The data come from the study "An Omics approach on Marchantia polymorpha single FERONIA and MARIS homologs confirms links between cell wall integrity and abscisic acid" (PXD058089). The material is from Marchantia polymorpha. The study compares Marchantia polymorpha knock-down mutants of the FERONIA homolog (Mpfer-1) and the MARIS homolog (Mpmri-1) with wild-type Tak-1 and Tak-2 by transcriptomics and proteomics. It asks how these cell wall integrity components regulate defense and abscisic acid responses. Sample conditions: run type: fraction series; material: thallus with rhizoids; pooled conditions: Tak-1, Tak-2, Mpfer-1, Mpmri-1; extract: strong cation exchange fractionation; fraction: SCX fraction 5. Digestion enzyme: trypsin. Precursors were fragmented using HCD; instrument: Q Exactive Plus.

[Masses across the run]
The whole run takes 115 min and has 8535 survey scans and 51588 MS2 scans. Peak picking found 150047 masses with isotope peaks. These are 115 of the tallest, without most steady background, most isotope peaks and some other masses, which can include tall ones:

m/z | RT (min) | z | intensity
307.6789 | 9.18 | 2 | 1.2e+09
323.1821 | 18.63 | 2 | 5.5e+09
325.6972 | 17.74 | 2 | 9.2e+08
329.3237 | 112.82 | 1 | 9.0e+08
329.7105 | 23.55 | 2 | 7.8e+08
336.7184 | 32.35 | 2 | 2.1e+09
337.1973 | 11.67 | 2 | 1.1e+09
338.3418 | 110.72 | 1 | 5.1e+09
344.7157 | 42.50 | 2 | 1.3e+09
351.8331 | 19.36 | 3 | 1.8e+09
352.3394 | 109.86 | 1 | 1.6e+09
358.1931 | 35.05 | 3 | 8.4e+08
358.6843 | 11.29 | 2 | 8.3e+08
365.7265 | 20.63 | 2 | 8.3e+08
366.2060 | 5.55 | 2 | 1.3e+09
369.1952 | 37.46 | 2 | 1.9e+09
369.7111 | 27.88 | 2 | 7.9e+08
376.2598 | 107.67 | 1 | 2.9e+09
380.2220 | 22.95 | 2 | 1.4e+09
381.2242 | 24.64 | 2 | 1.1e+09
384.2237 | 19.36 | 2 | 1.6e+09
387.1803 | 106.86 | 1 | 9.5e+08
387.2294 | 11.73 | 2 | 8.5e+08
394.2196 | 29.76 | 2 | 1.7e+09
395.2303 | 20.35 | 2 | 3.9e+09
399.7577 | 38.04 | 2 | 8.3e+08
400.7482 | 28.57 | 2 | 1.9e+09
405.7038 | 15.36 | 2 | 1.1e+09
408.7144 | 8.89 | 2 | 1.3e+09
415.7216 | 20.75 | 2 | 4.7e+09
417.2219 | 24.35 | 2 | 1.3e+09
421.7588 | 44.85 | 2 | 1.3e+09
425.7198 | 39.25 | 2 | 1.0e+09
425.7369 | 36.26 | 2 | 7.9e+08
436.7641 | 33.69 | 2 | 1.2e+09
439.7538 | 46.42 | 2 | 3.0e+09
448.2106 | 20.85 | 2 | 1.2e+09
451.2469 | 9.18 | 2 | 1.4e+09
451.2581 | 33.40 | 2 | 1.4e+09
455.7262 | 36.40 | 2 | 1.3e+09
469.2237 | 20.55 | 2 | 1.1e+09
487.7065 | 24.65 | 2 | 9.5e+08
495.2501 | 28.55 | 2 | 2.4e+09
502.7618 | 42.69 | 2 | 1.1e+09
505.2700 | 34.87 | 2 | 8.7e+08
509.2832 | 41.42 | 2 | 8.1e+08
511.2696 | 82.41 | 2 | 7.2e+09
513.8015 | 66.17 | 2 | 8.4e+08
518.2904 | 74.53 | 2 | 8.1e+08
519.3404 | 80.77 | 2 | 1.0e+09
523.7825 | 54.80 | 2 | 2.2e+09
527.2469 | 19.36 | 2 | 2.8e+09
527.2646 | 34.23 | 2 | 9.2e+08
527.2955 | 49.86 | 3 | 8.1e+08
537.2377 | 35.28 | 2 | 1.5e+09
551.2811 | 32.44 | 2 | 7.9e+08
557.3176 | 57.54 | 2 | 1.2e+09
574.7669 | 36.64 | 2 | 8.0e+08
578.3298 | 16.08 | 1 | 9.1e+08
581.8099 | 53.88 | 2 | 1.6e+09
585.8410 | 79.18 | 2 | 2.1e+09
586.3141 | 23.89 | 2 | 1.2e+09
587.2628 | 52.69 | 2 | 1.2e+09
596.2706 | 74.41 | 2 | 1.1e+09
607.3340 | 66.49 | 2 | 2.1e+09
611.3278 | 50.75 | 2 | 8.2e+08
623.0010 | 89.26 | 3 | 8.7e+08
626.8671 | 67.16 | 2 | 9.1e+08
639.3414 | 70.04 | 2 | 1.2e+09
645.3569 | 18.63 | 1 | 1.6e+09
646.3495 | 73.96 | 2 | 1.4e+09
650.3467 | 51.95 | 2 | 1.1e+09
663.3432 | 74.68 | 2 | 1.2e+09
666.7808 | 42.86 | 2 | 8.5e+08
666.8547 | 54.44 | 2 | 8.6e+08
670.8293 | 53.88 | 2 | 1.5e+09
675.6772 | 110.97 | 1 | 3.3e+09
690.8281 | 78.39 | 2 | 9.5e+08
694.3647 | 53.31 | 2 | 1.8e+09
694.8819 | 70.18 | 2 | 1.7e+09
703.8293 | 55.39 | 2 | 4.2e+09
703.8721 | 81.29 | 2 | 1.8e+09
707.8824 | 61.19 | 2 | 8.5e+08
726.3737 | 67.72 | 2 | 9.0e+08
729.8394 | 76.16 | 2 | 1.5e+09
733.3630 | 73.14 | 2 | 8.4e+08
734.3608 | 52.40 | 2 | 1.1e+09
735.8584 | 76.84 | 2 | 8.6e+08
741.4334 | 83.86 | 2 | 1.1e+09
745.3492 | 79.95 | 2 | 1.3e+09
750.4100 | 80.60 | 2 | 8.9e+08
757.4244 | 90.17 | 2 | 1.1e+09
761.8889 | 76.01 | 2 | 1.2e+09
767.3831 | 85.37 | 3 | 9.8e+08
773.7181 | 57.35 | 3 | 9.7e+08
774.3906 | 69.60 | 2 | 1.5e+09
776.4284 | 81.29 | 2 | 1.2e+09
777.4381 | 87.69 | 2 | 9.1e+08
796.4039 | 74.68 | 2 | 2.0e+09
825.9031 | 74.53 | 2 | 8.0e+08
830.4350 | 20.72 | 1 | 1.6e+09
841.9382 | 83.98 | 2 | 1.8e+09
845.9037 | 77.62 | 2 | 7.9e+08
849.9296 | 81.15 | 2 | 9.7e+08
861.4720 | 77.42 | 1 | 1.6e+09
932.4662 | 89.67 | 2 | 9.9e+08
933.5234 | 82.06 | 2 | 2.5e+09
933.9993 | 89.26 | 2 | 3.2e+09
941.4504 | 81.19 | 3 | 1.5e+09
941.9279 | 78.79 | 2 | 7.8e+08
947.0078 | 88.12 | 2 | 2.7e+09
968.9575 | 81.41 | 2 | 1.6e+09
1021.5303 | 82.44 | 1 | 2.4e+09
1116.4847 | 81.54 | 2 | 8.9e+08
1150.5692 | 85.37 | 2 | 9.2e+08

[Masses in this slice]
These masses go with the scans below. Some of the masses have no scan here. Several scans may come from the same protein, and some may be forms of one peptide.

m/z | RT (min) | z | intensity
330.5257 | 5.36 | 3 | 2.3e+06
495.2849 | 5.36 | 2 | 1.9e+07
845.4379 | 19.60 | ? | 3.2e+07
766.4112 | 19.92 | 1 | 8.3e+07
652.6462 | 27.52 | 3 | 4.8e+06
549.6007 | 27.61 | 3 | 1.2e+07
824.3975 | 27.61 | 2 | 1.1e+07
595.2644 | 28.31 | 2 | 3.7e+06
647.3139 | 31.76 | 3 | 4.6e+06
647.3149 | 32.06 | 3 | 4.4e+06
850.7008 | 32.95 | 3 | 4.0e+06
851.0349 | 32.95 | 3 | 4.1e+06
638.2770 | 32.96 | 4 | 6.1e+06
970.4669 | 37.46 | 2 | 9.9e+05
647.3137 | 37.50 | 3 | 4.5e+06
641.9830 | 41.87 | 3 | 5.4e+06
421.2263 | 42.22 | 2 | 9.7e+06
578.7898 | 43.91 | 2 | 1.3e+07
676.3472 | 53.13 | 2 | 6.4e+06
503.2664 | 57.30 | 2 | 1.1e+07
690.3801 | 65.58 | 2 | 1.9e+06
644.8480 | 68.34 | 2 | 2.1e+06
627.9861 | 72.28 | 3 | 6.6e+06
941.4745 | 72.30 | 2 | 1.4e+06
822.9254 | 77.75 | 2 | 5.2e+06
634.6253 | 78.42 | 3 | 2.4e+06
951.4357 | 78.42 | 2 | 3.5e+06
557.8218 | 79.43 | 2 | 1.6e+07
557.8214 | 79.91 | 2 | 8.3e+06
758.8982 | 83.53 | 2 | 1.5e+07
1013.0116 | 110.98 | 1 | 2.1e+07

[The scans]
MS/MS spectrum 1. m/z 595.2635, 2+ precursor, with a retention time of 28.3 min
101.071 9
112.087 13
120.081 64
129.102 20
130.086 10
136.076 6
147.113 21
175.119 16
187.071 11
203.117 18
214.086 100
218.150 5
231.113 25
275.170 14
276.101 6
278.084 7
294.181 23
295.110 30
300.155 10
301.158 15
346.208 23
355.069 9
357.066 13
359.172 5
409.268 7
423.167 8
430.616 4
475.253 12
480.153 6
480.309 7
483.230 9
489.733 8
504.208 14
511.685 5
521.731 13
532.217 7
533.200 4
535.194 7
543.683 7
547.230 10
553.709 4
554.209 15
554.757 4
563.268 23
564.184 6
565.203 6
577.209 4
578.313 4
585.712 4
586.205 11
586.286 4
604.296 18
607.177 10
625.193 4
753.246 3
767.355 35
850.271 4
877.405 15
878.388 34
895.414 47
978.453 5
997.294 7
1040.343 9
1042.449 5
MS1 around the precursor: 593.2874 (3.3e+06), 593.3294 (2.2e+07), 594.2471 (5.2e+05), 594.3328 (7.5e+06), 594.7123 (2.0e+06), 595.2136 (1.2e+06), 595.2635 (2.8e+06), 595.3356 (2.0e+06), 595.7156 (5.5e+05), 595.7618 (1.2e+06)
What each peak is: y1 (147.113), y2 (218.150), y3 (275.170), y4 (346.208), y5 (475.253), y6 (604.296), y7 (767.355), y8 (895.414), y9 (1042.449), y9 2+ (521.731), b2 (295.110), b3 (423.167), y1-H2O (129.102), y1-NH3 (130.086), y6-H2O (586.286), y8-H2O (877.405), y8-NH3 (878.388), y9-CH4SO (978.453), y9-CH4SO 2+ (489.733), b2-CH4SO (231.113), b3-CH4SO (359.172), int. M[Oxidation]Q (276.101), Imm-Q (101.071), Imm-F (120.081), Imm-Y (136.076)
Interpretation: FM[Oxidation]QYEEAGAK
Estimated probability: 99%
From: UTP-monosaccharide-1-phosphate uridylyltransferase (AXG93_1913s1990, A0A176WJ05)

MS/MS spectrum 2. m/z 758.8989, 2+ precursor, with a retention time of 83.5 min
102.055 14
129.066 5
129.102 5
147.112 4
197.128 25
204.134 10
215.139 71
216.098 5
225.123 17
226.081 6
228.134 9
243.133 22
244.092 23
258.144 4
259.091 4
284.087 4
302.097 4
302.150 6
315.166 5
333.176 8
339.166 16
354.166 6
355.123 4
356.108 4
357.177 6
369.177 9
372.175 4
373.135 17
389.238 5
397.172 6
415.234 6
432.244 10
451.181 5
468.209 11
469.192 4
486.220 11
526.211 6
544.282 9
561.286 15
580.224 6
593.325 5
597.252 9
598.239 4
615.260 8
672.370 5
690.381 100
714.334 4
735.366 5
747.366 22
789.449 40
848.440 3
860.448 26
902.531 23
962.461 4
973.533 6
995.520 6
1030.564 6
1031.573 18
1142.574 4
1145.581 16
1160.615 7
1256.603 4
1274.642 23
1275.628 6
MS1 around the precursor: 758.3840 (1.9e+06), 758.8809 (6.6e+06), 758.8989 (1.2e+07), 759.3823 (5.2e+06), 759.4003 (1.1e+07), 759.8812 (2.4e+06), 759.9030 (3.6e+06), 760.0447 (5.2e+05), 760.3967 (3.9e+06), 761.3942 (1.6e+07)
What each peak is: y1 (147.112), y3 (389.238), y5 (593.325), y6 (690.381), y7 (789.449), y8 (902.531), y9 (1031.573), y10 (1160.615), b2 (243.133), b3 (357.177), b4 (486.220), b5 (615.260), y1-H2O (129.102), y2-H2O (258.144), y6-H2O (672.370), b2-H2O (225.123), b3-H2O (339.166), b4-H2O (468.209), b4-NH3 (469.192), b5-H2O (597.252), b5-NH3 (598.239), a1 (102.055), a2 (215.139), int. VP (197.128), int. NE-CO (216.098), int. NE-H2O (226.081), int. IN (228.134), int. NE (244.092), int. EE (259.091), int. PGF (302.150), int. EEI-H2O (354.166), int. NEE-H2O (355.123), int. EEI (372.175), int. NEE (373.135), int. PGFL (415.234)
Interpretation: EINEEIVPGFLEK
Estimated probability: 99%
From: Mitochondrial Rho GTPase (AXG93_4530s1130, A0A176VVL6)

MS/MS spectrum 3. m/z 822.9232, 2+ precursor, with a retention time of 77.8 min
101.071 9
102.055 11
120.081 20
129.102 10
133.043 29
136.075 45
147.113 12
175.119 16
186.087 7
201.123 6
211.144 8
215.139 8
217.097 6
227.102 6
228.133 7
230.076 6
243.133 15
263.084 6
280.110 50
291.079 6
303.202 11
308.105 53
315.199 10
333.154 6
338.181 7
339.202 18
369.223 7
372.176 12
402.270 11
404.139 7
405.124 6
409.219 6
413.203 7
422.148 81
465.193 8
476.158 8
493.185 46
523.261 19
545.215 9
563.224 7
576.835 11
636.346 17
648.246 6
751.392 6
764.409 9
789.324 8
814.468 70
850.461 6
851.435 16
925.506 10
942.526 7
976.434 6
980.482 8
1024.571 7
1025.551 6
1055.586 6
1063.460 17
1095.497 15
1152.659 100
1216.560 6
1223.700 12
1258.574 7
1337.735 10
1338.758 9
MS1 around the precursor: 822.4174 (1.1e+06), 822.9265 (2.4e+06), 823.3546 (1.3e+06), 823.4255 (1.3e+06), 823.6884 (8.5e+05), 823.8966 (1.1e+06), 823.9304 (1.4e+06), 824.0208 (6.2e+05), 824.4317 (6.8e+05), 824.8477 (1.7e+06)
What each peak is: y1 (147.113), y3 (303.202), y4 (402.270), y8 (814.468), y9 (942.526), y11 (1152.659), y11 2+ (576.835), y12 (1223.700), y13 (1337.735), b2 (308.105), b3 (422.148), b4 (493.185), y1-H2O (129.102), y9-NH3 (925.506), b3-H2O (404.139), b3-NH3 (405.124), b4-NH3 (476.158), a1 (133.043), a2 (280.110), a4 (465.193), int. NA (186.087), int. PL (211.144), int. FNA (333.154), int. PLQ (339.202), int. PSEV (413.203), Imm-Q (101.071), Imm-E (102.055), Imm-F (120.081)
Interpretation: C[Carbamidomethyl]FNAPLQPSEVVGVK
Estimated probability: 99%
From: Mitochondrial Rho GTPase (AXG93_4530s1130, A0A176VVL6)

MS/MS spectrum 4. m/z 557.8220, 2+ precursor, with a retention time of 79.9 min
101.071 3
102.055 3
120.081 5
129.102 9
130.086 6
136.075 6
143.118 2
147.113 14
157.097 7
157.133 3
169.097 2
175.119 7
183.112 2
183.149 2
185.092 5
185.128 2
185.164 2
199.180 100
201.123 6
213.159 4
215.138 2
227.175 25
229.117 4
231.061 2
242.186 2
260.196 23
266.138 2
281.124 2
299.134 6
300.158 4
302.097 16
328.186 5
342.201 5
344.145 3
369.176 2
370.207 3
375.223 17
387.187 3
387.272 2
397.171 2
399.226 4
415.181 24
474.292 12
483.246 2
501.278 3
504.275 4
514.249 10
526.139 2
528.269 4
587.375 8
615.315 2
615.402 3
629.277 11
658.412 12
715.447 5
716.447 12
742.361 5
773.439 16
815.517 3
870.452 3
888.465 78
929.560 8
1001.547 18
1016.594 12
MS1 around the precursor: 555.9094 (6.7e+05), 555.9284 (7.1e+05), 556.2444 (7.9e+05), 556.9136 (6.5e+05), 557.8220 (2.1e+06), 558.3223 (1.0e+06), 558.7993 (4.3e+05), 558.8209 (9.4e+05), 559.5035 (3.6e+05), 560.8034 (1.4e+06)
What each peak is: y1 (147.113), y2 (260.196), y3 (375.223), y4 (474.292), y5 (587.375), y6 (658.412), y7 (773.439), y8 (888.465), y9 (1001.547), y9 2+ (501.278), b2 (227.175), b3 (342.201), b5 (528.269), y1-H2O (129.102), y1-NH3 (130.086), y2-H2O (242.186), y8-H2O (870.452), a2 (199.180), int. AL-CO (157.133), int. AL (185.128), int. LV-CO (185.164), int. ID-CO (201.123), int. LV (213.159), int. ID (229.117), int. DD (231.061), int. DAL (300.158), int. DDA (302.097), int. LVD (328.186), int. IDD (344.145), int. DALV (399.226), int. IDDA (415.181)
Interpretation: LIDDALVDLK
Estimated probability: 70%
Lower-ranked matches: LLDDALVDIK, probability 30%
Mass alone cannot separate the I and L versions.
From: Tetratricopeptide repeat protein (AXG93_1112s1320, A0A176WB09)

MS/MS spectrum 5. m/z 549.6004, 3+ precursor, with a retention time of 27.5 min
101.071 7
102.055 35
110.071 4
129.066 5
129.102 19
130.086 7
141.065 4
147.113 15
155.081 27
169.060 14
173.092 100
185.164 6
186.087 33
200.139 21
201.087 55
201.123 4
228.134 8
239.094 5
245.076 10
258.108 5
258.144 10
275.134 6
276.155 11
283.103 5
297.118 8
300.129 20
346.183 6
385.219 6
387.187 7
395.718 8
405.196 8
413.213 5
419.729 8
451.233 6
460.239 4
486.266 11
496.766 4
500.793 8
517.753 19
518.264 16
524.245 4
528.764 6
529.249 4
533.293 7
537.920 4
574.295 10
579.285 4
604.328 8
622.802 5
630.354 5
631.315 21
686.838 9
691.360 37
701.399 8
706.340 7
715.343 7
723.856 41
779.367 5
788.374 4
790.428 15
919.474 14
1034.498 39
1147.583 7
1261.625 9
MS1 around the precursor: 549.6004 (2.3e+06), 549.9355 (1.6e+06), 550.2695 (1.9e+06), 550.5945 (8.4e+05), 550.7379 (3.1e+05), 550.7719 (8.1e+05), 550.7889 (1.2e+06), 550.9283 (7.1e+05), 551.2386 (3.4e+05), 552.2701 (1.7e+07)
What each peak is: y1 (147.113), y2 (276.155), y3 (405.196), y4 (533.293), y5 (604.328), y6 (691.360), y6 2+ (346.183), y7 (790.428), y7 2+ (395.718), y8 (919.474), y8 2+ (460.239), y9 (1034.498), y9 2+ (517.753), y10 (1147.583), y10 2+ (574.295), y11 (1261.625), y11 2+ (631.315), y13 2+ (723.856), y14 2+ (788.374), b2 (201.087), b3 (258.108), y1-H2O (129.102), y1-NH3 (130.086), y2-H2O (258.144), y3-H2O (387.187), y8-H2O 2+ (451.233), y11-NH3 2+ (622.802), y12-NH3 2+ (686.838), y13-NH3 2+ (715.343), y14-H2O 2+ (779.367), a2 (173.092), int. GQ (186.087), int. AK (200.139), int. NI (228.134), int. DE (245.076), int. GQN (300.129), int. GQNI (413.213), Imm-Q (101.071), Imm-E (102.055)
Interpretation: AEGQNIDEVSAKEEK
Estimated probability: 99%
From: Ribosomal protein S35, mitochondrial (Mp_4g05070, A0AAF6B6I4)

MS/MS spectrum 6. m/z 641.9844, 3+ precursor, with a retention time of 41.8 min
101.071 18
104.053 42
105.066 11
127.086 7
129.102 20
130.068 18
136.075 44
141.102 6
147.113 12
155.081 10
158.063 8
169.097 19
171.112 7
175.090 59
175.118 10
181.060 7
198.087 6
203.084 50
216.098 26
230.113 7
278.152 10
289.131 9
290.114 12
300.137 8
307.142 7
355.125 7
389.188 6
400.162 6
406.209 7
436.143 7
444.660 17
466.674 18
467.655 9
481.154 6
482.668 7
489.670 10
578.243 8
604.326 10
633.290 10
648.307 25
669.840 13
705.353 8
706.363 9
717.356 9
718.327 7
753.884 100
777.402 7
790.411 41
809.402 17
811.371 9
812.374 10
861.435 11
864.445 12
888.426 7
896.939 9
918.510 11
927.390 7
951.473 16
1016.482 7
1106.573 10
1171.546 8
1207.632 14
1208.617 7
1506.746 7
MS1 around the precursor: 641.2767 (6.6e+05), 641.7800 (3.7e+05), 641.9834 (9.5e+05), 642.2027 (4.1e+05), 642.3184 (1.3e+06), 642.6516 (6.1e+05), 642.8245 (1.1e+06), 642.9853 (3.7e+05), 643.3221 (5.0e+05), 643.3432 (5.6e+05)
What each peak is: y1 (147.113), y2 (278.152), y3 (406.209), y7 (790.411), y8 (918.510), y10 (1106.573), y11 (1207.632), y11 2+ (604.326), y12 2+ (669.840), y13 2+ (705.353), y14 (1506.746), y14 2+ (753.884), y16 2+ (861.435), y17 2+ (896.939), b2 (203.084), b3 (290.114), y1-H2O (129.102), y3-NH3 (389.188), y15-NH3 2+ (809.402), y17-NH3 2+ (888.426), b4-H2O (400.162), a2 (175.090), int. PA-CO (141.102), int. PA (169.097), int. SQ-H2O (198.087), int. SQ (216.098), int. PAM (300.137), Imm-Q (101.071), Imm-M (104.053)
Interpretation: MASQPAMTSTKPSTVQMK
Estimated probability: 99%
From: Uncharacterized protein (AXG93_1154s1290, A0A176WT31)

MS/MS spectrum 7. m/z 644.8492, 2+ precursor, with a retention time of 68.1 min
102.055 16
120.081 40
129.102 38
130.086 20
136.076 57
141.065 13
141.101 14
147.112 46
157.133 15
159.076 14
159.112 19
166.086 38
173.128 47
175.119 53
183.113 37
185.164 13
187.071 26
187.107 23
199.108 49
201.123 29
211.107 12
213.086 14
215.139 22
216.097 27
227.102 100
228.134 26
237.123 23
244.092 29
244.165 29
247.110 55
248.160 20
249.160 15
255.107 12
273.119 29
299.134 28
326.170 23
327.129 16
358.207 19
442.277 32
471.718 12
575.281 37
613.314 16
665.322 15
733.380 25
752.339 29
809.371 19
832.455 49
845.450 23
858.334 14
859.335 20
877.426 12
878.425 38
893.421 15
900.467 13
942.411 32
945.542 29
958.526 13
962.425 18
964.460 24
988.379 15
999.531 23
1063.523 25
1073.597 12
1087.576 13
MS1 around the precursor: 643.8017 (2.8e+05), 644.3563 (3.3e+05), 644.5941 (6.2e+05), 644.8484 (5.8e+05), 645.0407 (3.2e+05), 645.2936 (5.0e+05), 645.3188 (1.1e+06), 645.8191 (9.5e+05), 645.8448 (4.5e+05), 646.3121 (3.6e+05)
What each peak is: y1 (147.112), y2 (244.165), y3 (358.207), y6 (733.380), y7 (832.455), y8 (945.542), y10 (1073.597), b2 (216.097), b3 (273.119), y1-H2O (129.102), y1-NH3 (130.086), b3-H2O (255.107), b4-NH3 (327.129), Imm-E (102.055), Imm-F (120.081)
Interpretation: TNGAIVEFVNPK
Estimated probability: 99%
From: UTP-monosaccharide-1-phosphate uridylyltransferase (AXG93_1913s1990, A0A176WJ05)

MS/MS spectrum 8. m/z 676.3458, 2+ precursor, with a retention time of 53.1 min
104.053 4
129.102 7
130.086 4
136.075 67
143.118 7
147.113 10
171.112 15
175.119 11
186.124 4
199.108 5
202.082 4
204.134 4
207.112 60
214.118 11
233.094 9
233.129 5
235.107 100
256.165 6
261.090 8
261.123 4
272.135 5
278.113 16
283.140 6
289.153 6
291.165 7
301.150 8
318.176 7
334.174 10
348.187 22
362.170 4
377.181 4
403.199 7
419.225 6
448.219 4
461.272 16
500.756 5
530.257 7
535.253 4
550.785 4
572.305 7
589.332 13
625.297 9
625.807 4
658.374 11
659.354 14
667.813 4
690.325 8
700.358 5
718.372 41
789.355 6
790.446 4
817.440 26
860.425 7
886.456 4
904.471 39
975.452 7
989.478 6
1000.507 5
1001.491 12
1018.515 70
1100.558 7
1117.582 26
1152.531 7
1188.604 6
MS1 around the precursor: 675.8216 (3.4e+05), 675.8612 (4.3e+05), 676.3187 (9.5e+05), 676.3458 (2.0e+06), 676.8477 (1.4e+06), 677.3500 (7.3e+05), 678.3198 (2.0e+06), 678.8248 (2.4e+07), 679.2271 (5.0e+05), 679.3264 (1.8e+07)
What each peak is: y1 (147.113), y3 (291.165), y4 (348.187), y5 (461.272), y6 (589.332), y7 (718.372), y8 (817.440), y9 (904.471), y10 (1018.515), y11 (1117.582), b2 (235.107), b3 (334.174), b4 (448.219), b5 (535.253), y1-H2O (129.102), y1-NH3 (130.086), y6-NH3 (572.305), y7-H2O (700.358), y9-H2O (886.456), y10-H2O (1000.507), y10-NH3 (1001.491), y10-H2O 2+ (500.756), y11-NH3 2+ (550.785), a2 (207.112), int. AV-CO (143.118), int. AV (171.112), int. VN-CO (186.124), int. NS (202.082), int. VN (214.118), int. VNS-H2O (283.140), int. VNS (301.150), Imm-Y (136.075)
Interpretation: YAVNSVEQLGGSK
Estimated probability: 98%
From: Mitochondrial Rho GTPase (AXG93_4530s1130, A0A176VVL6)

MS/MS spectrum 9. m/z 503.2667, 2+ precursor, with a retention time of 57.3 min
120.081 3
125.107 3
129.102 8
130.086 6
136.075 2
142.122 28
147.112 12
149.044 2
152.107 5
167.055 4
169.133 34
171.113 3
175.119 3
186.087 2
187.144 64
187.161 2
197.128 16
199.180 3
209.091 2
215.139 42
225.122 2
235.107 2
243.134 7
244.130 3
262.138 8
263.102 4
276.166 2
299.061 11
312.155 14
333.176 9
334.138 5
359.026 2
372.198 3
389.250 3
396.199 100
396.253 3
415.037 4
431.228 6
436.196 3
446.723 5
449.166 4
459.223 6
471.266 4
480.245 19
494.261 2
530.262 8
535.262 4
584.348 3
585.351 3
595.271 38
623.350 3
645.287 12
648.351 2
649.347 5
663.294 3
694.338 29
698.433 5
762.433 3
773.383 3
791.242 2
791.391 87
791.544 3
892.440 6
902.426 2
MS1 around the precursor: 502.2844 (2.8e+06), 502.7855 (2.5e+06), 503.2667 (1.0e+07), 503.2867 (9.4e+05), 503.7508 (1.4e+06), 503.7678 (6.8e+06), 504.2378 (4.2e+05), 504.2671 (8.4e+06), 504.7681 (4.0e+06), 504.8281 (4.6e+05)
What each peak is: y1 (147.112), y2 (262.138), y3 (333.176), y4 (480.245), y5 (595.271), y6 (694.338), y7 (791.391), y7 2+ (396.199), y8 (892.440), y8 2+ (446.723), b2 (215.139), y1-H2O (129.102), y1-NH3 (130.086), y2-H2O (244.130), y7-H2O (773.383), b2-H2O (197.128), a2 (187.144), prec-H2O 2+ (494.261), int. DF-CO (235.107), int. DF (263.102), int. PVD (312.155), int. DFA (334.138), int. DFAD (449.166), int. PVDF (459.223), int. PVDFA (530.262), int. PVDFAD (645.287), Imm-F (120.081)
Interpretation: ITPVDFADK
Estimated probability: 99%
From: UTP-monosaccharide-1-phosphate uridylyltransferase (AXG93_1913s1990, A0A176WJ05)

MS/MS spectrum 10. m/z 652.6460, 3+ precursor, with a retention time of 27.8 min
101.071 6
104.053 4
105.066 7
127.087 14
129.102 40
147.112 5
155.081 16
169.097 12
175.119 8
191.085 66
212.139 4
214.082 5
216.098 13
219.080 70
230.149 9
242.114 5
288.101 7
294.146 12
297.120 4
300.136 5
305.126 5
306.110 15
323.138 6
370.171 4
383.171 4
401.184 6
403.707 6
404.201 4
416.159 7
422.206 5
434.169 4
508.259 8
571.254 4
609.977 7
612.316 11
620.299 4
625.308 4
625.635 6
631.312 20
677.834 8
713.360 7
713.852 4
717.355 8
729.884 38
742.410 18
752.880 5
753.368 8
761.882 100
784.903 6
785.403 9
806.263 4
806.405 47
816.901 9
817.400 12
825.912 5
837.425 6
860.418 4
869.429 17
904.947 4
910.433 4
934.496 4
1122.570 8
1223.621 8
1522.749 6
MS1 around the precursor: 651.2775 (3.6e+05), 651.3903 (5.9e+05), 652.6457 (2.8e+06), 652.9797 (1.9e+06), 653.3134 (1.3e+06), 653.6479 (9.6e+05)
What each peak is: y1 (147.112), y2 (294.146), y3 (422.206), y7 (806.405), y7 2+ (403.707), y8 (934.496), y10 (1122.570), y11 (1223.621), y11 2+ (612.316), y12 2+ (677.834), y13 2+ (713.360), y14 (1522.749), y14 2+ (761.882), y15 2+ (825.912), y16 2+ (869.429), y17 2+ (904.947), b2 (219.080), b3 (306.110), b4 (434.169), y1-H2O (129.102), y2-CH4SO (230.149), y7-CH4SO (742.410), y14-CH4SO 2+ (729.884), y14-H2O 2+ (752.880), y14-NH3 2+ (753.368), y15-H2O 2+ (816.901), y15-NH3 2+ (817.400), y16-CH4SO 2+ (837.425), y16-H2O 2+ (860.418), b2-CH4SO (155.081), b3-CH4SO (242.114), b3-H2O (288.101), b4-CH4SO (370.171), b4-H2O (416.159), a2 (191.085), prec-CH4SO 3+ (631.312), int. PA (169.097), int. SQ (216.098), int. PAM (300.136), int. PAMT (401.184), Imm-Q (101.071), Imm-M (104.053)
Interpretation: M[Oxidation]ASQPAMTSTKPSTVQM[Oxidation]K
Estimated probability: 99%
From: Uncharacterized protein (AXG93_1154s1290, A0A176WT31)

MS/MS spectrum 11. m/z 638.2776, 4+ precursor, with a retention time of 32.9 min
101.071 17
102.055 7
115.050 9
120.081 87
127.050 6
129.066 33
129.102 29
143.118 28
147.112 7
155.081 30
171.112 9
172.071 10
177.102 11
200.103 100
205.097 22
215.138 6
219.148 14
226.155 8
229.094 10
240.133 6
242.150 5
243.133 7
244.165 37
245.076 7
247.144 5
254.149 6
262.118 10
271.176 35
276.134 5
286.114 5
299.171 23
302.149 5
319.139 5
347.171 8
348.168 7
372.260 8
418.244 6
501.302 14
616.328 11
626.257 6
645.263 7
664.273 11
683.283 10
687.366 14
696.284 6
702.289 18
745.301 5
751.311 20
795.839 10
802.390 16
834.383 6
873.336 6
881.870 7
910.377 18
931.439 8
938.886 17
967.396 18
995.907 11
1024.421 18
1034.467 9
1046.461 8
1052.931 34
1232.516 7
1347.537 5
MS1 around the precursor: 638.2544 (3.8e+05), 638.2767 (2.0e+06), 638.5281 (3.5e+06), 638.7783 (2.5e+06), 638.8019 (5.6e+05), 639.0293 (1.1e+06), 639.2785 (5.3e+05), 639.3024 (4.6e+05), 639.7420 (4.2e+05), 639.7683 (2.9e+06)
What each peak is: y1 (147.112), y2 (244.165), y3 (372.260), y4 (501.302), y5 (616.328), y6 (687.366), y7 (802.390), y8 (931.439), y9 (1046.461), y11 (1232.516), y12 (1347.537), y14 2+ (795.839), y16 2+ (881.870), y17 2+ (910.377), y18 2+ (938.886), y18 3+ (626.257), y19 2+ (967.396), y19 3+ (645.263), y20 2+ (995.907), y20 3+ (664.273), y21 2+ (1024.421), y21 3+ (683.283), y22 2+ (1052.931), y22 3+ (702.289), y23 3+ (751.311), b2 (129.066), b3 (200.103), b4 (299.171), y1-H2O (129.102), y2-H2O (226.155), y4-H2O 2+ (242.150), a2 (101.071), a4 (271.176), int. GG (115.050), int. AV-CO (143.118), int. AV (171.112), int. GGG (172.071), int. FG-CO (177.102), int. FG (205.097), int. VF-CO (219.148), int. GGGG (229.094), int. ED (245.076), int. VF (247.144), int. FGG (262.118), int. FGGG (319.139), Imm-E (102.055), Imm-F (120.081)
Interpretation: GAAVFGGGGGGGDDKDGEDEDADEKPK
Estimated probability: 99%
From: Ribosomal protein S35, mitochondrial (Mp_4g05070, A0AAF6B6I4)

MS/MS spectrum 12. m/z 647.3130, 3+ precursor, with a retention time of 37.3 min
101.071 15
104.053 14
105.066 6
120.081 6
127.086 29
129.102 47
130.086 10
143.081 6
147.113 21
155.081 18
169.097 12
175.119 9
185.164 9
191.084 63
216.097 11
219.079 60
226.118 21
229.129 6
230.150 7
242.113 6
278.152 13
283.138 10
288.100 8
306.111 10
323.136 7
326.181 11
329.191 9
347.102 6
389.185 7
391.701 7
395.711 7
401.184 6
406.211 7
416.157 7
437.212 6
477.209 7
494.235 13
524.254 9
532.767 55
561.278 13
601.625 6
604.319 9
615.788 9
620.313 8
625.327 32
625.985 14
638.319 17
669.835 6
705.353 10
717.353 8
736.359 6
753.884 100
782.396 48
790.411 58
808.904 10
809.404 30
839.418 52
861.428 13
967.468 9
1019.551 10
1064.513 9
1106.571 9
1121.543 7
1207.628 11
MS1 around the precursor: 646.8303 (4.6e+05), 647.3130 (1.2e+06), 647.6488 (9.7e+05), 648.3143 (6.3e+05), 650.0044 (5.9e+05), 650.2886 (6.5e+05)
Relative to scan 10, the neutral mass is about 16.00 Da lighter. Shared peaks include that scan's b2, b3 and y1. Shifted by that mass, divided by the ion's charge: scan 10's y2 to 278.152, y3 to 406.211, y7 to 790.411, y7 2+ to 395.711, y11 to 1207.628.
What each peak is: y1 (147.113), y2 (278.152), y3 (406.211), y7 (790.411), y7 2+ (395.711), y9 (1019.551), y11 (1207.628), y11 2+ (604.319), y12 2+ (669.835), y13 2+ (705.353), y14 2+ (753.884), y16 2+ (861.428), b2 (219.079), b3 (306.111), y1-H2O (129.102), y1-NH3 (130.086), y3-NH3 (389.185), y15-H2O 2+ (808.904), y15-NH3 2+ (809.404), b2-CH4SO (155.081), b3-CH4SO (242.113), b3-H2O (288.100), b4-H2O (416.157), a2 (191.084), int. PA (169.097), int. SQ (216.097), int. QP (226.118), int. TK (230.150), int. PAMT (401.184), Imm-Q (101.071), Imm-M (104.053)
Interpretation: M[Oxidation]ASQPAMTSTKPSTVQMK
Estimated probability: 99%
From: Uncharacterized protein (AXG93_1154s1290, A0A176WT31)

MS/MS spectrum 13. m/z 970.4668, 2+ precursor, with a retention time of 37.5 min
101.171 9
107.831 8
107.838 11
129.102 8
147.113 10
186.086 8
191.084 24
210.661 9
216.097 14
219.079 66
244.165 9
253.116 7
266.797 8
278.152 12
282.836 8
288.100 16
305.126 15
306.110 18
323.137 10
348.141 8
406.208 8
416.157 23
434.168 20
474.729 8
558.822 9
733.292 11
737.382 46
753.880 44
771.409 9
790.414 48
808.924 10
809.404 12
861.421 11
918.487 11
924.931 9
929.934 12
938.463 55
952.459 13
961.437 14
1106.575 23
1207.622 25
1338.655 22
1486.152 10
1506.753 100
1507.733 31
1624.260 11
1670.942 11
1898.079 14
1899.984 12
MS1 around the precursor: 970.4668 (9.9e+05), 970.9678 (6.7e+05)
Same neutral mass as scan 12, in a different charge state and at about the same time. The peaks in common include scan 12's b3, y1, y2, y3, y7, y11, y14 2+ and y16 2+.
What each peak is: y1 (147.113), y2 (278.152), y3 (406.208), y7 (790.414), y8 (918.487), y10 (1106.575), y11 (1207.622), y12 (1338.655), y14 (1506.753), y14 2+ (753.880), y16 2+ (861.421), b2 (219.079), b3 (306.110), b4 (434.168), b7 (733.292), y1-H2O (129.102), y15-NH3 2+ (809.404), b3-H2O (288.100), b4-H2O (416.157), a2 (191.084), prec-CH4SO 2+ (938.463), int. SQ (216.097)
Interpretation: M[Oxidation]ASQPAMTSTKPSTVQMK
Estimated probability: 99%
From: Uncharacterized protein (AXG93_1154s1290, A0A176WT31)

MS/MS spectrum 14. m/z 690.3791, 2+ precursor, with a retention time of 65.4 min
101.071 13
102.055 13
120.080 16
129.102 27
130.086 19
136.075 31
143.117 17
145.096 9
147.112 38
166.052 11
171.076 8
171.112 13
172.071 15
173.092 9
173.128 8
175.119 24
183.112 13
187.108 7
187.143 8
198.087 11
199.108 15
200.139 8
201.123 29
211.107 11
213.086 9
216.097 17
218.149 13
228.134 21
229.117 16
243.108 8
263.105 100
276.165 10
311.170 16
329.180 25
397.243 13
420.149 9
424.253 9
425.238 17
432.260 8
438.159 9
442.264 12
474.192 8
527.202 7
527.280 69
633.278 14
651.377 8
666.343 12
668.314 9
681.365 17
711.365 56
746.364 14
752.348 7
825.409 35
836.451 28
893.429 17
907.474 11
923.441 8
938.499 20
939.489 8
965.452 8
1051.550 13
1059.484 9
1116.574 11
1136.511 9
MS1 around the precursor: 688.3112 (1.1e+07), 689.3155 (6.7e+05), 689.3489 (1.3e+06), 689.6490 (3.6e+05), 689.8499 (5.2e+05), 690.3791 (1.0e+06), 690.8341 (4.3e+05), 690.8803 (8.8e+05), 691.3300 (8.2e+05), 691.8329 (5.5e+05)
What each peak is: y1 (147.112), y2 (218.149), y5 (527.280), y7 (711.365), y8 (825.409), b2 (216.097), b3 (329.180), b4 (442.264), y1-H2O (129.102), y1-NH3 (130.086), y2-H2O (200.139), y2-NH3 (201.123), b2-H2O (198.087), b3-H2O (311.170), b4-H2O (424.253), b4-NH3 (425.238), b6-H2O (651.377), b8-NH3 (836.451), a1 (101.071), int. PD (213.086), int. LN (228.134)
Interpretation: QSLLLNPSPPDAK
Estimated probability: 99%
From: Tetratricopeptide repeat protein (AXG93_1112s1320, A0A176WB09)

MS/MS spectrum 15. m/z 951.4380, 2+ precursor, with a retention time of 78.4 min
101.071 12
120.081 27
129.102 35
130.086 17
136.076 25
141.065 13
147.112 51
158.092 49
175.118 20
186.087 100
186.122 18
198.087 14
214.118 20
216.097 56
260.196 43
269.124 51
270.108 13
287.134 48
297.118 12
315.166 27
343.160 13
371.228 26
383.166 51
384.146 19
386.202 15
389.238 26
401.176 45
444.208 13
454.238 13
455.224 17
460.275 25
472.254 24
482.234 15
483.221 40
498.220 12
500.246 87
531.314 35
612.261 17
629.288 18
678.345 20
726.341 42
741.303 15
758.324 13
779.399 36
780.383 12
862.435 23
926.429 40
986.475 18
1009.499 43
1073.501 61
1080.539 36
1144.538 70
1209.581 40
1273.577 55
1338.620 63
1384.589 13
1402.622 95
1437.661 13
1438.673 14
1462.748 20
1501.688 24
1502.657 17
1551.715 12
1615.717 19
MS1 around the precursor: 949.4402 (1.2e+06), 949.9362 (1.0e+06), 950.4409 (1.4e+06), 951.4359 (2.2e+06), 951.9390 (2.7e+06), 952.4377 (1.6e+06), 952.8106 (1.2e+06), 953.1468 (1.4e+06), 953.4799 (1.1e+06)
What each peak is: y1 (147.112), y2 (260.196), y3 (389.238), y4 (460.275), y5 (531.314), y6 (678.345), y7 (779.399), y8 (926.429), y9 (1073.501), y10 (1144.538), y11 (1273.577), y12 (1402.622), y13 (1501.688), y14 (1615.717), b2 (186.087), b3 (287.134), b4 (401.176), b5 (500.246), b6 (629.288), b7 (758.324), y1-H2O (129.102), y1-NH3 (130.086), y3-H2O (371.228), y8-CH4SO (862.435), y9-CH4SO (1009.499), y10-CH4SO (1080.539), y11-CH4SO (1209.581), y12-CH4SO (1338.620), b3-H2O (269.124), b3-NH3 (270.108), b4-H2O (383.166), b4-NH3 (384.146), b5-H2O (482.234), b5-NH3 (483.221), b6-NH3 (612.261), b7-NH3 (741.303), a2 (158.092), int. NV-CO (186.122), int. TN-H2O (198.087), int. NV (214.118), int. TN (216.097), int. TNV (315.166), int. NVE (343.160), int. ATNV (386.202), int. TNVE (444.208), Imm-F (120.081)
Interpretation: NATNVEEAFM[Oxidation]TM[Oxidation]AAEIK
Estimated probability: 99%
From: Uncharacterized protein (AXG93_1154s1290, A0A176WT31)

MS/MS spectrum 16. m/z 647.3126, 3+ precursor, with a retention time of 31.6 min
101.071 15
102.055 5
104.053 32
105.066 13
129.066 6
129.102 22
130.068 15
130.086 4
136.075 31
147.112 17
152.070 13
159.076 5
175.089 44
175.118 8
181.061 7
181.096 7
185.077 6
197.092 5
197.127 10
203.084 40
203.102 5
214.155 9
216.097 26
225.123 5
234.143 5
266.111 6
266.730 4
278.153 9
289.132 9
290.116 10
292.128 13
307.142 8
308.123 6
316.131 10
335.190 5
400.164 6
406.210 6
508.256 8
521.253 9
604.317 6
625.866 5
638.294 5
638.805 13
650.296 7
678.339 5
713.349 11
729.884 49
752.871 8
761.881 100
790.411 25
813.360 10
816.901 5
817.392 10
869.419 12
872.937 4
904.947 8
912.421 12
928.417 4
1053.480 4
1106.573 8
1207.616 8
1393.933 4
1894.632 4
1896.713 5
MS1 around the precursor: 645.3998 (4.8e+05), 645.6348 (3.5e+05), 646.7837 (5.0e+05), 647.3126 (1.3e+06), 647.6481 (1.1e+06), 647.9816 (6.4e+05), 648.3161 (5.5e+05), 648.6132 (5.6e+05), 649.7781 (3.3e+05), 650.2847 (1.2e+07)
Same precursor as scan 12, but 6 min earlier. A modification may sit on another residue here, which would move the fragments between the two sites. Recurring here: scan 12's y1, y2, y3, y7, y11 and y11 2+.
What each peak is: y1 (147.112), y2 (278.153), y3 (406.210), y7 (790.411), y10 (1106.573), y11 (1207.616), y11 2+ (604.317), y13 2+ (713.349), y14 2+ (761.881), y16 2+ (869.419), y17 2+ (904.947), b2 (203.084), b3 (290.116), y1-H2O (129.102), y1-NH3 (130.086), y14-CH4SO 2+ (729.884), y14-H2O 2+ (752.871), y15-H2O 2+ (816.901), y15-NH3 2+ (817.392), b4-H2O (400.164), a2 (175.089), int. AS (159.076), int. SQ (216.097), int. PAM[Oxidation] (316.131), Imm-Q (101.071), Imm-M (104.053)
Interpretation: MASQPAM[Oxidation]TSTKPSTVQMK
Estimated probability: 99%
From: Uncharacterized protein (AXG93_1154s1290, A0A176WT31)

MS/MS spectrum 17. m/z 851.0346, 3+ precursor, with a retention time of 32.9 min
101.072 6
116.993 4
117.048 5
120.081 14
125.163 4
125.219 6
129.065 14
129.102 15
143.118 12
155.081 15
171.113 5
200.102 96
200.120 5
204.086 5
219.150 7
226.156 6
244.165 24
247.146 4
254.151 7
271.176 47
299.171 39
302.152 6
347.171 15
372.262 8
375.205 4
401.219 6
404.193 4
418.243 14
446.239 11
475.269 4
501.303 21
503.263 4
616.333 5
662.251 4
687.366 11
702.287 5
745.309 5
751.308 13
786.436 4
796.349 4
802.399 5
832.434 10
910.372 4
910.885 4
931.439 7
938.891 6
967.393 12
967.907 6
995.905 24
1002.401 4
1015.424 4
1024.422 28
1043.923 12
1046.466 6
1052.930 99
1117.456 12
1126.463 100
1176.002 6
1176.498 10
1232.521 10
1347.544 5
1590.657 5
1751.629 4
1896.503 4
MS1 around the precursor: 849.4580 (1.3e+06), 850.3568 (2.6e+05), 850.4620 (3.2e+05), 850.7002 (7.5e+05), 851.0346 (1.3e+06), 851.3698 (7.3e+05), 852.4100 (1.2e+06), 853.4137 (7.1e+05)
What each peak is: y2 (244.165), y3 (372.262), y4 (501.303), y5 (616.333), y6 (687.366), y7 (802.399), y8 (931.439), y9 (1046.466), y11 (1232.521), y12 (1347.544), y14 (1590.657), y17 2+ (910.372), y18 2+ (938.891), y19 2+ (967.393), y20 2+ (995.905), y21 2+ (1024.422), y22 2+ (1052.930), y23 2+ (1126.463), y24 2+ (1176.002), b2 (129.065), b3 (200.102), b4 (299.171), b5 (446.239), b6 (503.263), y1-H2O (129.102), y2-H2O (226.156), y21-H2O 2+ (1015.424), y22-H2O 2+ (1043.923), y23-H2O 2+ (1117.456), a2 (101.072), a4 (271.176), a5 (418.243), a6 (475.269), int. AV-CO (143.118), int. AV (171.113), int. VF-CO (219.150), int. VF (247.146), int. AVFG (375.205), Imm-F (120.081), y24 2+ 13C (1176.498)
Interpretation: GAAVFGGGGGGGDDKDGEDEDADEKPK via the M+1 peak
Estimated probability: 99%
From: Ribosomal protein S35, mitochondrial (Mp_4g05070, A0AAF6B6I4)

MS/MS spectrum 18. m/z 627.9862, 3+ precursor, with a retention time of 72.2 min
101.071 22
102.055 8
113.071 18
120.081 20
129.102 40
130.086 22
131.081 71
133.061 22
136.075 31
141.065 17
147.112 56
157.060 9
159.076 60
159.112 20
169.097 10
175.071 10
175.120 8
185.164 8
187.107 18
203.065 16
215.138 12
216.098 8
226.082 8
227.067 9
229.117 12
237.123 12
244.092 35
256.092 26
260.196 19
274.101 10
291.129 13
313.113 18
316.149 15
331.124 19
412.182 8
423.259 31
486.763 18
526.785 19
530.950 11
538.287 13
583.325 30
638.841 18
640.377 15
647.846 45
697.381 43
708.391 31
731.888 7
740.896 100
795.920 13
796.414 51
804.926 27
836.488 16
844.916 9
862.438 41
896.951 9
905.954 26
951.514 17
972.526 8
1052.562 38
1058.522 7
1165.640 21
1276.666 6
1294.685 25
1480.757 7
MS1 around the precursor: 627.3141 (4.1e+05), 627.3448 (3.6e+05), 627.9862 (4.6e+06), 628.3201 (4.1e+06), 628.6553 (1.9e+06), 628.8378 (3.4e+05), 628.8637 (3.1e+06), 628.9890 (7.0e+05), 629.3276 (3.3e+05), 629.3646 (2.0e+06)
What each peak is: y1 (147.112), y2 (260.196), y3 (423.259), y4 (538.287), y6 (708.391), y7 (836.488), y8 (951.514), y9 (1052.562), y9 2+ (526.785), y10 (1165.640), y10 2+ (583.325), y11 (1294.685), y11 2+ (647.846), y12 2+ (697.381), y13 2+ (740.896), y14 2+ (804.926), y15 2+ (862.438), y16 2+ (905.954), b2 (159.076), b3 (274.101), y1-H2O (129.102), y1-NH3 (130.086), y11-H2O (1276.666), y11-H2O 2+ (638.841), y13-H2O 2+ (731.888), y14-H2O 2+ (795.920), y14-NH3 2+ (796.414), y16-H2O 2+ (896.951), b2-H2O (141.065), b3-H2O (256.092), a2 (131.081), int. SV-CO (159.112), int. SV-H2O (169.097), int. SD-CO (175.071), int. SV (187.107), int. SD (203.065), int. LT (215.138), int. QS (216.098), int. VE (229.117), int. DQ (244.092), int. SDQ-H2O (313.113), int. SVE (316.149), int. SDQ (331.124), Imm-Q (101.071), Imm-E (102.055), Imm-Y (136.075)
Interpretation: ASDQSVELTDKGIDYLK
Estimated probability: 99%
From: Mitochondrial Rho GTPase (AXG93_4530s1130, A0A176VVL6)

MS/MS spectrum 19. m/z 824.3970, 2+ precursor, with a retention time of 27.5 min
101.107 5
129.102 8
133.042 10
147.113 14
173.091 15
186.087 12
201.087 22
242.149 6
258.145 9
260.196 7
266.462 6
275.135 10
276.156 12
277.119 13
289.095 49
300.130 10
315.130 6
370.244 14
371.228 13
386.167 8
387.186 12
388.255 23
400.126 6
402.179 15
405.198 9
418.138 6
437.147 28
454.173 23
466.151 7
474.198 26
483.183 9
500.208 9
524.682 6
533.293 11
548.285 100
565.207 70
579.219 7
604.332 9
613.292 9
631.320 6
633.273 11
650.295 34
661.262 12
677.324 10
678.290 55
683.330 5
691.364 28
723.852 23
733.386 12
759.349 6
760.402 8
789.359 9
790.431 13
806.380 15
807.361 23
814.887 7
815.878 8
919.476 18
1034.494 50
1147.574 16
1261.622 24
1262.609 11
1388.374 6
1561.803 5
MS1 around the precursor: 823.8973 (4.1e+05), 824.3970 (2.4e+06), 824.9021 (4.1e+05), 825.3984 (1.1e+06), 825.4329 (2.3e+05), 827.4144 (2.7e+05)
What each peak is: y1 (147.113), y2 (276.156), y3 (405.198), y4 (533.293), y5 (604.332), y6 (691.364), y7 (790.431), y8 (919.476), y9 (1034.494), y10 (1147.574), y11 (1261.622), y11 2+ (631.320), y13 2+ (723.852), b2 (201.087), b4 (386.167), b5 (500.208), b6 (613.292), y1-H2O (129.102), y2-H2O (258.145), y3-H2O (387.186), b5-NH3 (483.183), b13-H2O 2+ (677.324), a2 (173.091), prec-H2O 2+ (814.887), int. GQN (300.130), int. EGQ (315.130), Imm-K (101.107)
Interpretation: AEGQNIDEVSAKEEK via the M+1 peak
Estimated probability: 99%
From: Ribosomal protein S35, mitochondrial (Mp_4g05070, A0AAF6B6I4)

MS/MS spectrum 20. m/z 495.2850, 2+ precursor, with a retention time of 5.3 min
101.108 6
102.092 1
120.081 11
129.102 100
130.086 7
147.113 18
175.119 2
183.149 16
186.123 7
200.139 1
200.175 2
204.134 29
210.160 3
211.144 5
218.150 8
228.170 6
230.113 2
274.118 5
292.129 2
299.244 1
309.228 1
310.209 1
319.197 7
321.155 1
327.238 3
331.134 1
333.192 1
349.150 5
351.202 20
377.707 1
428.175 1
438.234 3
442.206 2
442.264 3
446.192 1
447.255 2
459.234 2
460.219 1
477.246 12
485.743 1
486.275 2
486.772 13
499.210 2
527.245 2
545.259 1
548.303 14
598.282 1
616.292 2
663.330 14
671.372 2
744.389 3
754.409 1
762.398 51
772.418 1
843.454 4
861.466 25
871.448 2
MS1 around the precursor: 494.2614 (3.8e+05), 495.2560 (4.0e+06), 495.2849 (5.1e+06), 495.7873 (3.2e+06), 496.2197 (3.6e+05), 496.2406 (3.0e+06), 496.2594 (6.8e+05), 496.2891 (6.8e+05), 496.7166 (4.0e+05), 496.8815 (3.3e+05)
What each peak is: y1 (147.113), y2 (218.150), y3 (319.197), y4 (447.255), y5 (548.303), y6 (663.330), y7 (762.398), y8 (861.466), b2 (228.170), b3 (327.238), b4 (442.264), b6 (671.372), b7 (772.418), b8 (843.454), y1-H2O (129.102), y1-NH3 (130.086), y2-H2O (200.139), y7-H2O (744.389), b2-H2O (210.160), b2-NH3 (211.144), b3-H2O (309.228), b3-NH3 (310.209), b7-H2O (754.409), b7-H2O 2+ (377.707), a1 (101.108), a2 (200.175), a3 (299.244), prec-H2O 2+ (486.275), prec-NH3 2+ (486.772), int. TQ (230.113)
Interpretation: KVVDTQTAK
Estimated probability: 99%
From: Uncharacterized protein (AXG93_1154s1290, A0A176WT31)

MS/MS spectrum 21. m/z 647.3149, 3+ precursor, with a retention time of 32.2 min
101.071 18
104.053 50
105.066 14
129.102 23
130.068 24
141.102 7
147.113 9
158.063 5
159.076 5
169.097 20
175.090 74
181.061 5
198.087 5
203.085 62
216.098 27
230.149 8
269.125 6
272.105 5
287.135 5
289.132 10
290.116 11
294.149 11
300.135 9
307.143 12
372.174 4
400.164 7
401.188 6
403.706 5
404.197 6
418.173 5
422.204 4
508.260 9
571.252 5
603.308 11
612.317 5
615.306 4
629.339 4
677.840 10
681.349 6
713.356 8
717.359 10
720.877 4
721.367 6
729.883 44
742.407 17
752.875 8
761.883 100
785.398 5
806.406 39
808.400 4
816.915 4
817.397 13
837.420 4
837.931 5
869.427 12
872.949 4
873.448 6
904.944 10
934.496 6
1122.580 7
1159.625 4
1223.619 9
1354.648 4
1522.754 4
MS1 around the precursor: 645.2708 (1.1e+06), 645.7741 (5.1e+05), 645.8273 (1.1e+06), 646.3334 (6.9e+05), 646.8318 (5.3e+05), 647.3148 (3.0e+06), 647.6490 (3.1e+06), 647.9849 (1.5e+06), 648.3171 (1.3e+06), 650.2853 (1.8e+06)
Same precursor as scan 16. A modification may sit on another residue here, which would move the fragments between the two sites. Shared peaks include scan 16's b2, b3, y1, y13 2+, y14 2+, y16 2+ and y17 2+.
What each peak is: y1 (147.113), y2 (294.149), y3 (422.204), y7 (806.406), y7 2+ (403.706), y8 (934.496), y10 (1122.580), y11 (1223.619), y11 2+ (612.317), y12 2+ (677.840), y13 2+ (713.356), y14 (1522.754), y14 2+ (761.883), y16 2+ (869.427), y17 2+ (904.944), b2 (203.085), b3 (290.116), b4 (418.173), y1-H2O (129.102), y2-CH4SO (230.149), y3-H2O (404.197), y7-CH4SO (742.407), y11-CH4SO (1159.625), y11-H2O 2+ (603.308), y14-CH4SO 2+ (729.883), y14-H2O 2+ (752.875), y15-NH3 2+ (817.397), y17-CH4SO 2+ (872.949), b3-H2O (272.105), b4-H2O (400.164), a2 (175.090), int. PA-CO (141.102), int. AS (159.076), int. PA (169.097), int. SQ-H2O (198.087), int. SQ (216.098), int. ASQ-H2O (269.125), int. ASQ (287.135), int. PAM (300.135), Imm-Q (101.071), Imm-M (104.053), y17-CH4SO 2+ 13C (873.448)
Interpretation: MASQPAMTSTKPSTVQM[Oxidation]K
Estimated probability: 99%
From: Uncharacterized protein (AXG93_1154s1290, A0A176WT31)

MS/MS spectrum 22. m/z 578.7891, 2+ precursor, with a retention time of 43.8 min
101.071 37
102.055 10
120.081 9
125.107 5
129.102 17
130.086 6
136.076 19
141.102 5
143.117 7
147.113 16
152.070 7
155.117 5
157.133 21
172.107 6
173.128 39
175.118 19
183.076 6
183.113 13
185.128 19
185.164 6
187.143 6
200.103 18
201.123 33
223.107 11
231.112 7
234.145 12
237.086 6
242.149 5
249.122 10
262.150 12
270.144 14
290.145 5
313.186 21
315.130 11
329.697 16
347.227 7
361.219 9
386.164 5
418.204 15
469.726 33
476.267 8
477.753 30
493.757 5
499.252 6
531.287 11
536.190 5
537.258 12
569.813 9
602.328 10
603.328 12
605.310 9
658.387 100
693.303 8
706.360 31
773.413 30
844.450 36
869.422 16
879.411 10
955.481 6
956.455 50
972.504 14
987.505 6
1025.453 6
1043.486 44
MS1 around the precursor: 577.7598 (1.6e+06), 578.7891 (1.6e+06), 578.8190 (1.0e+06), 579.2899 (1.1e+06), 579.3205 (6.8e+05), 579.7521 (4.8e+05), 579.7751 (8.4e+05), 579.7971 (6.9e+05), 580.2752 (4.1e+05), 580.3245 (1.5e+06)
What each peak is: y1 (147.113), y2 (234.145), y3 (347.227), y4 (476.267), y5 (605.310), y6 (706.360), y7 (869.422), y8 (956.455), y9 (1043.486), b2 (201.123), y1-H2O (129.102), y1-NH3 (130.086), y8-H2O 2+ (469.726), b2-H2O (183.113), b3-H2O (270.144), a2 (173.128), Imm-E (102.055), Imm-Y (136.076)
Interpretation: LSSYTEELSK
Estimated probability: 99%
From: UTP-monosaccharide-1-phosphate uridylyltransferase (AXG93_1913s1990, A0A176WJ05)

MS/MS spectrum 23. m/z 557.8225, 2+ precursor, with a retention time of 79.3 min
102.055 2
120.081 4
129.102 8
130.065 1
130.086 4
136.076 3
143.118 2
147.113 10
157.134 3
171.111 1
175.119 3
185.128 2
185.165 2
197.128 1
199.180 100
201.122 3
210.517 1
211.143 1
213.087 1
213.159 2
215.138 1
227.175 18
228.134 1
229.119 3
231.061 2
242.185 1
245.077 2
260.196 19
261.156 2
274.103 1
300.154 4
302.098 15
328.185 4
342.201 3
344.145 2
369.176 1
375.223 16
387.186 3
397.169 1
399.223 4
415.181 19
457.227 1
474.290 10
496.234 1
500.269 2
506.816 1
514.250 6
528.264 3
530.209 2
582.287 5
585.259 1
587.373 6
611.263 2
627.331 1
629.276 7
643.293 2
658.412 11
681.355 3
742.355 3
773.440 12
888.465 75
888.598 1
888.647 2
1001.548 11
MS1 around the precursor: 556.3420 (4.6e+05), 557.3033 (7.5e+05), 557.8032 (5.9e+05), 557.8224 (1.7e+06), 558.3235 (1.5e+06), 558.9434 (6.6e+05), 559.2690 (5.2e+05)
What each peak is: y1 (147.113), y2 (260.196), y3 (375.223), y4 (474.290), y5 (587.373), y6 (658.412), y7 (773.440), y8 (888.465), y9 (1001.548), b2 (227.175), b3 (342.201), b4 (457.227), b5 (528.264), y1-H2O (129.102), y1-NH3 (130.086), y2-H2O (242.185), a2 (199.180), a5 (500.269), int. AL-CO (157.134), int. AL (185.128), int. LV-CO (185.165), int. ID-CO (201.122), int. LV (213.159), int. ID (229.119), int. DD (231.061), int. DAL (300.154), int. DDA (302.098), int. LVD (328.185), int. IDD (344.145), int. DALV (399.223), int. IDDA (415.181)
Interpretation: LIDDALVDLK
Estimated probability: 70%
Lower-ranked matches: LLDDALVDIK, probability 30%
Mass alone cannot separate the I and L versions.
From: Tetratricopeptide repeat protein (AXG93_1112s1320, A0A176WB09)

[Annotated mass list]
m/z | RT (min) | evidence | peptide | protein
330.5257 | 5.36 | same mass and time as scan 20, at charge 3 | KVVDTQTAK | Uncharacterized protein (A0A176WT31)
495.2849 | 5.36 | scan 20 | KVVDTQTAK | Uncharacterized protein (A0A176WT31)
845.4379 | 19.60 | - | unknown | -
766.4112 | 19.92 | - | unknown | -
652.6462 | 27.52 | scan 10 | M[Oxidation]ASQPAMTSTKPSTVQM[Oxidation]K | Uncharacterized protein (A0A176WT31)
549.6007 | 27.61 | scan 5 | AEGQNIDEVSAKEEK | Ribosomal protein S35, mitochondrial (A0AAF6B6I4)
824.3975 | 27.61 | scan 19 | AEGQNIDEVSAKEEK via the M+1 peak | Ribosomal protein S35, mitochondrial (A0AAF6B6I4)
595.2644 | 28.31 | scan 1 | FM[Oxidation]QYEEAGAK | UTP-monosaccharide-1-phosphate uridylyltransferase (A0A176WJ05)
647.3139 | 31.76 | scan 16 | MASQPAM[Oxidation]TSTKPSTVQMK | Uncharacterized protein (A0A176WT31)
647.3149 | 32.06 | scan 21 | MASQPAMTSTKPSTVQM[Oxidation]K | Uncharacterized protein (A0A176WT31)
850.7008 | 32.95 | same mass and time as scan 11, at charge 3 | GAAVFGGGGGGGDDKDGEDEDADEKPK | Ribosomal protein S35, mitochondrial (A0AAF6B6I4)
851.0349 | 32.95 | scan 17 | GAAVFGGGGGGGDDKDGEDEDADEKPK via the M+1 peak | Ribosomal protein S35, mitochondrial (A0AAF6B6I4)
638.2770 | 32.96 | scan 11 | GAAVFGGGGGGGDDKDGEDEDADEKPK | Ribosomal protein S35, mitochondrial (A0AAF6B6I4)
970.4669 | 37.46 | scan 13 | M[Oxidation]ASQPAMTSTKPSTVQMK | Uncharacterized protein (A0A176WT31)
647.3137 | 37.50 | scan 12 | M[Oxidation]ASQPAMTSTKPSTVQMK | Uncharacterized protein (A0A176WT31)
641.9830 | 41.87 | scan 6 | MASQPAMTSTKPSTVQMK | Uncharacterized protein (A0A176WT31)
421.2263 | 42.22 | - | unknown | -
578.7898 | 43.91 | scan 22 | LSSYTEELSK | UTP-monosaccharide-1-phosphate uridylyltransferase (A0A176WJ05)
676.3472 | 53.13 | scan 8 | YAVNSVEQLGGSK | Mitochondrial Rho GTPase (A0A176VVL6)
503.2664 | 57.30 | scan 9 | ITPVDFADK | UTP-monosaccharide-1-phosphate uridylyltransferase (A0A176WJ05)
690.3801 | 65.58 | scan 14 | QSLLLNPSPPDAK | Tetratricopeptide repeat protein (A0A176WB09)
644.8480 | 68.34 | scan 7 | TNGAIVEFVNPK | UTP-monosaccharide-1-phosphate uridylyltransferase (A0A176WJ05)
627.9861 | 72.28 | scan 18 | ASDQSVELTDKGIDYLK | Mitochondrial Rho GTPase (A0A176VVL6)
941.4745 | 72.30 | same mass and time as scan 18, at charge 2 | ASDQSVELTDKGIDYLK | Mitochondrial Rho GTPase (A0A176VVL6)
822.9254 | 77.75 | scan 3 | C[Carbamidomethyl]FNAPLQPSEVVGVK | Mitochondrial Rho GTPase (A0A176VVL6)
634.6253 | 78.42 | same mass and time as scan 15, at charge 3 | NATNVEEAFM[Oxidation]TM[Oxidation]AAEIK | Uncharacterized protein (A0A176WT31)
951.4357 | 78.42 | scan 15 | NATNVEEAFM[Oxidation]TM[Oxidation]AAEIK | Uncharacterized protein (A0A176WT31)
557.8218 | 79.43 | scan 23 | LIDDALVDLK (I or L uncertain) | Tetratricopeptide repeat protein (A0A176WB09)
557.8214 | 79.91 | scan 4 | LIDDALVDLK (I or L uncertain) | Tetratricopeptide repeat protein (A0A176WB09)
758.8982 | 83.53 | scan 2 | EINEEIVPGFLEK | Mitochondrial Rho GTPase (A0A176VVL6)
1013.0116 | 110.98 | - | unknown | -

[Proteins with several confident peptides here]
- Scans 1, 7, 9 and 22: 4 peptides of UTP-monosaccharide-1-phosphate uridylyltransferase (AXG93_1913s1990, A0A176WJ05). These scans cover residues 115-124, 375-396 and 573-581 of its 617 residues.
- Scans 2, 3, 8 and 18: 4 peptides of Mitochondrial Rho GTPase (AXG93_4530s1130, A0A176VVL6). These scans cover residues 218-232, 297-313, 454-466 and 473-485 of its 637 residues.
- Scans 4, 14 and 23: 2 peptides of Tetratricopeptide repeat protein (AXG93_1112s1320, A0A176WB09). These scans cover residues 150-159 and 194-206 of its 219 residues.
- Scans 5, 11, 17 and 19: 2 peptides of Ribosomal protein S35, mitochondrial (Mp_4g05070, A0AAF6B6I4). These scans cover residues 58-84 and 221-235 of its 324 residues.
- Scans 6, 10, 12, 13, 15, 16, 20 and 21: 3 peptides of Uncharacterized protein (AXG93_1154s1290, A0A176WT31). These scans cover residues 129-137, 154-170 and 173-190 of its 243 residues.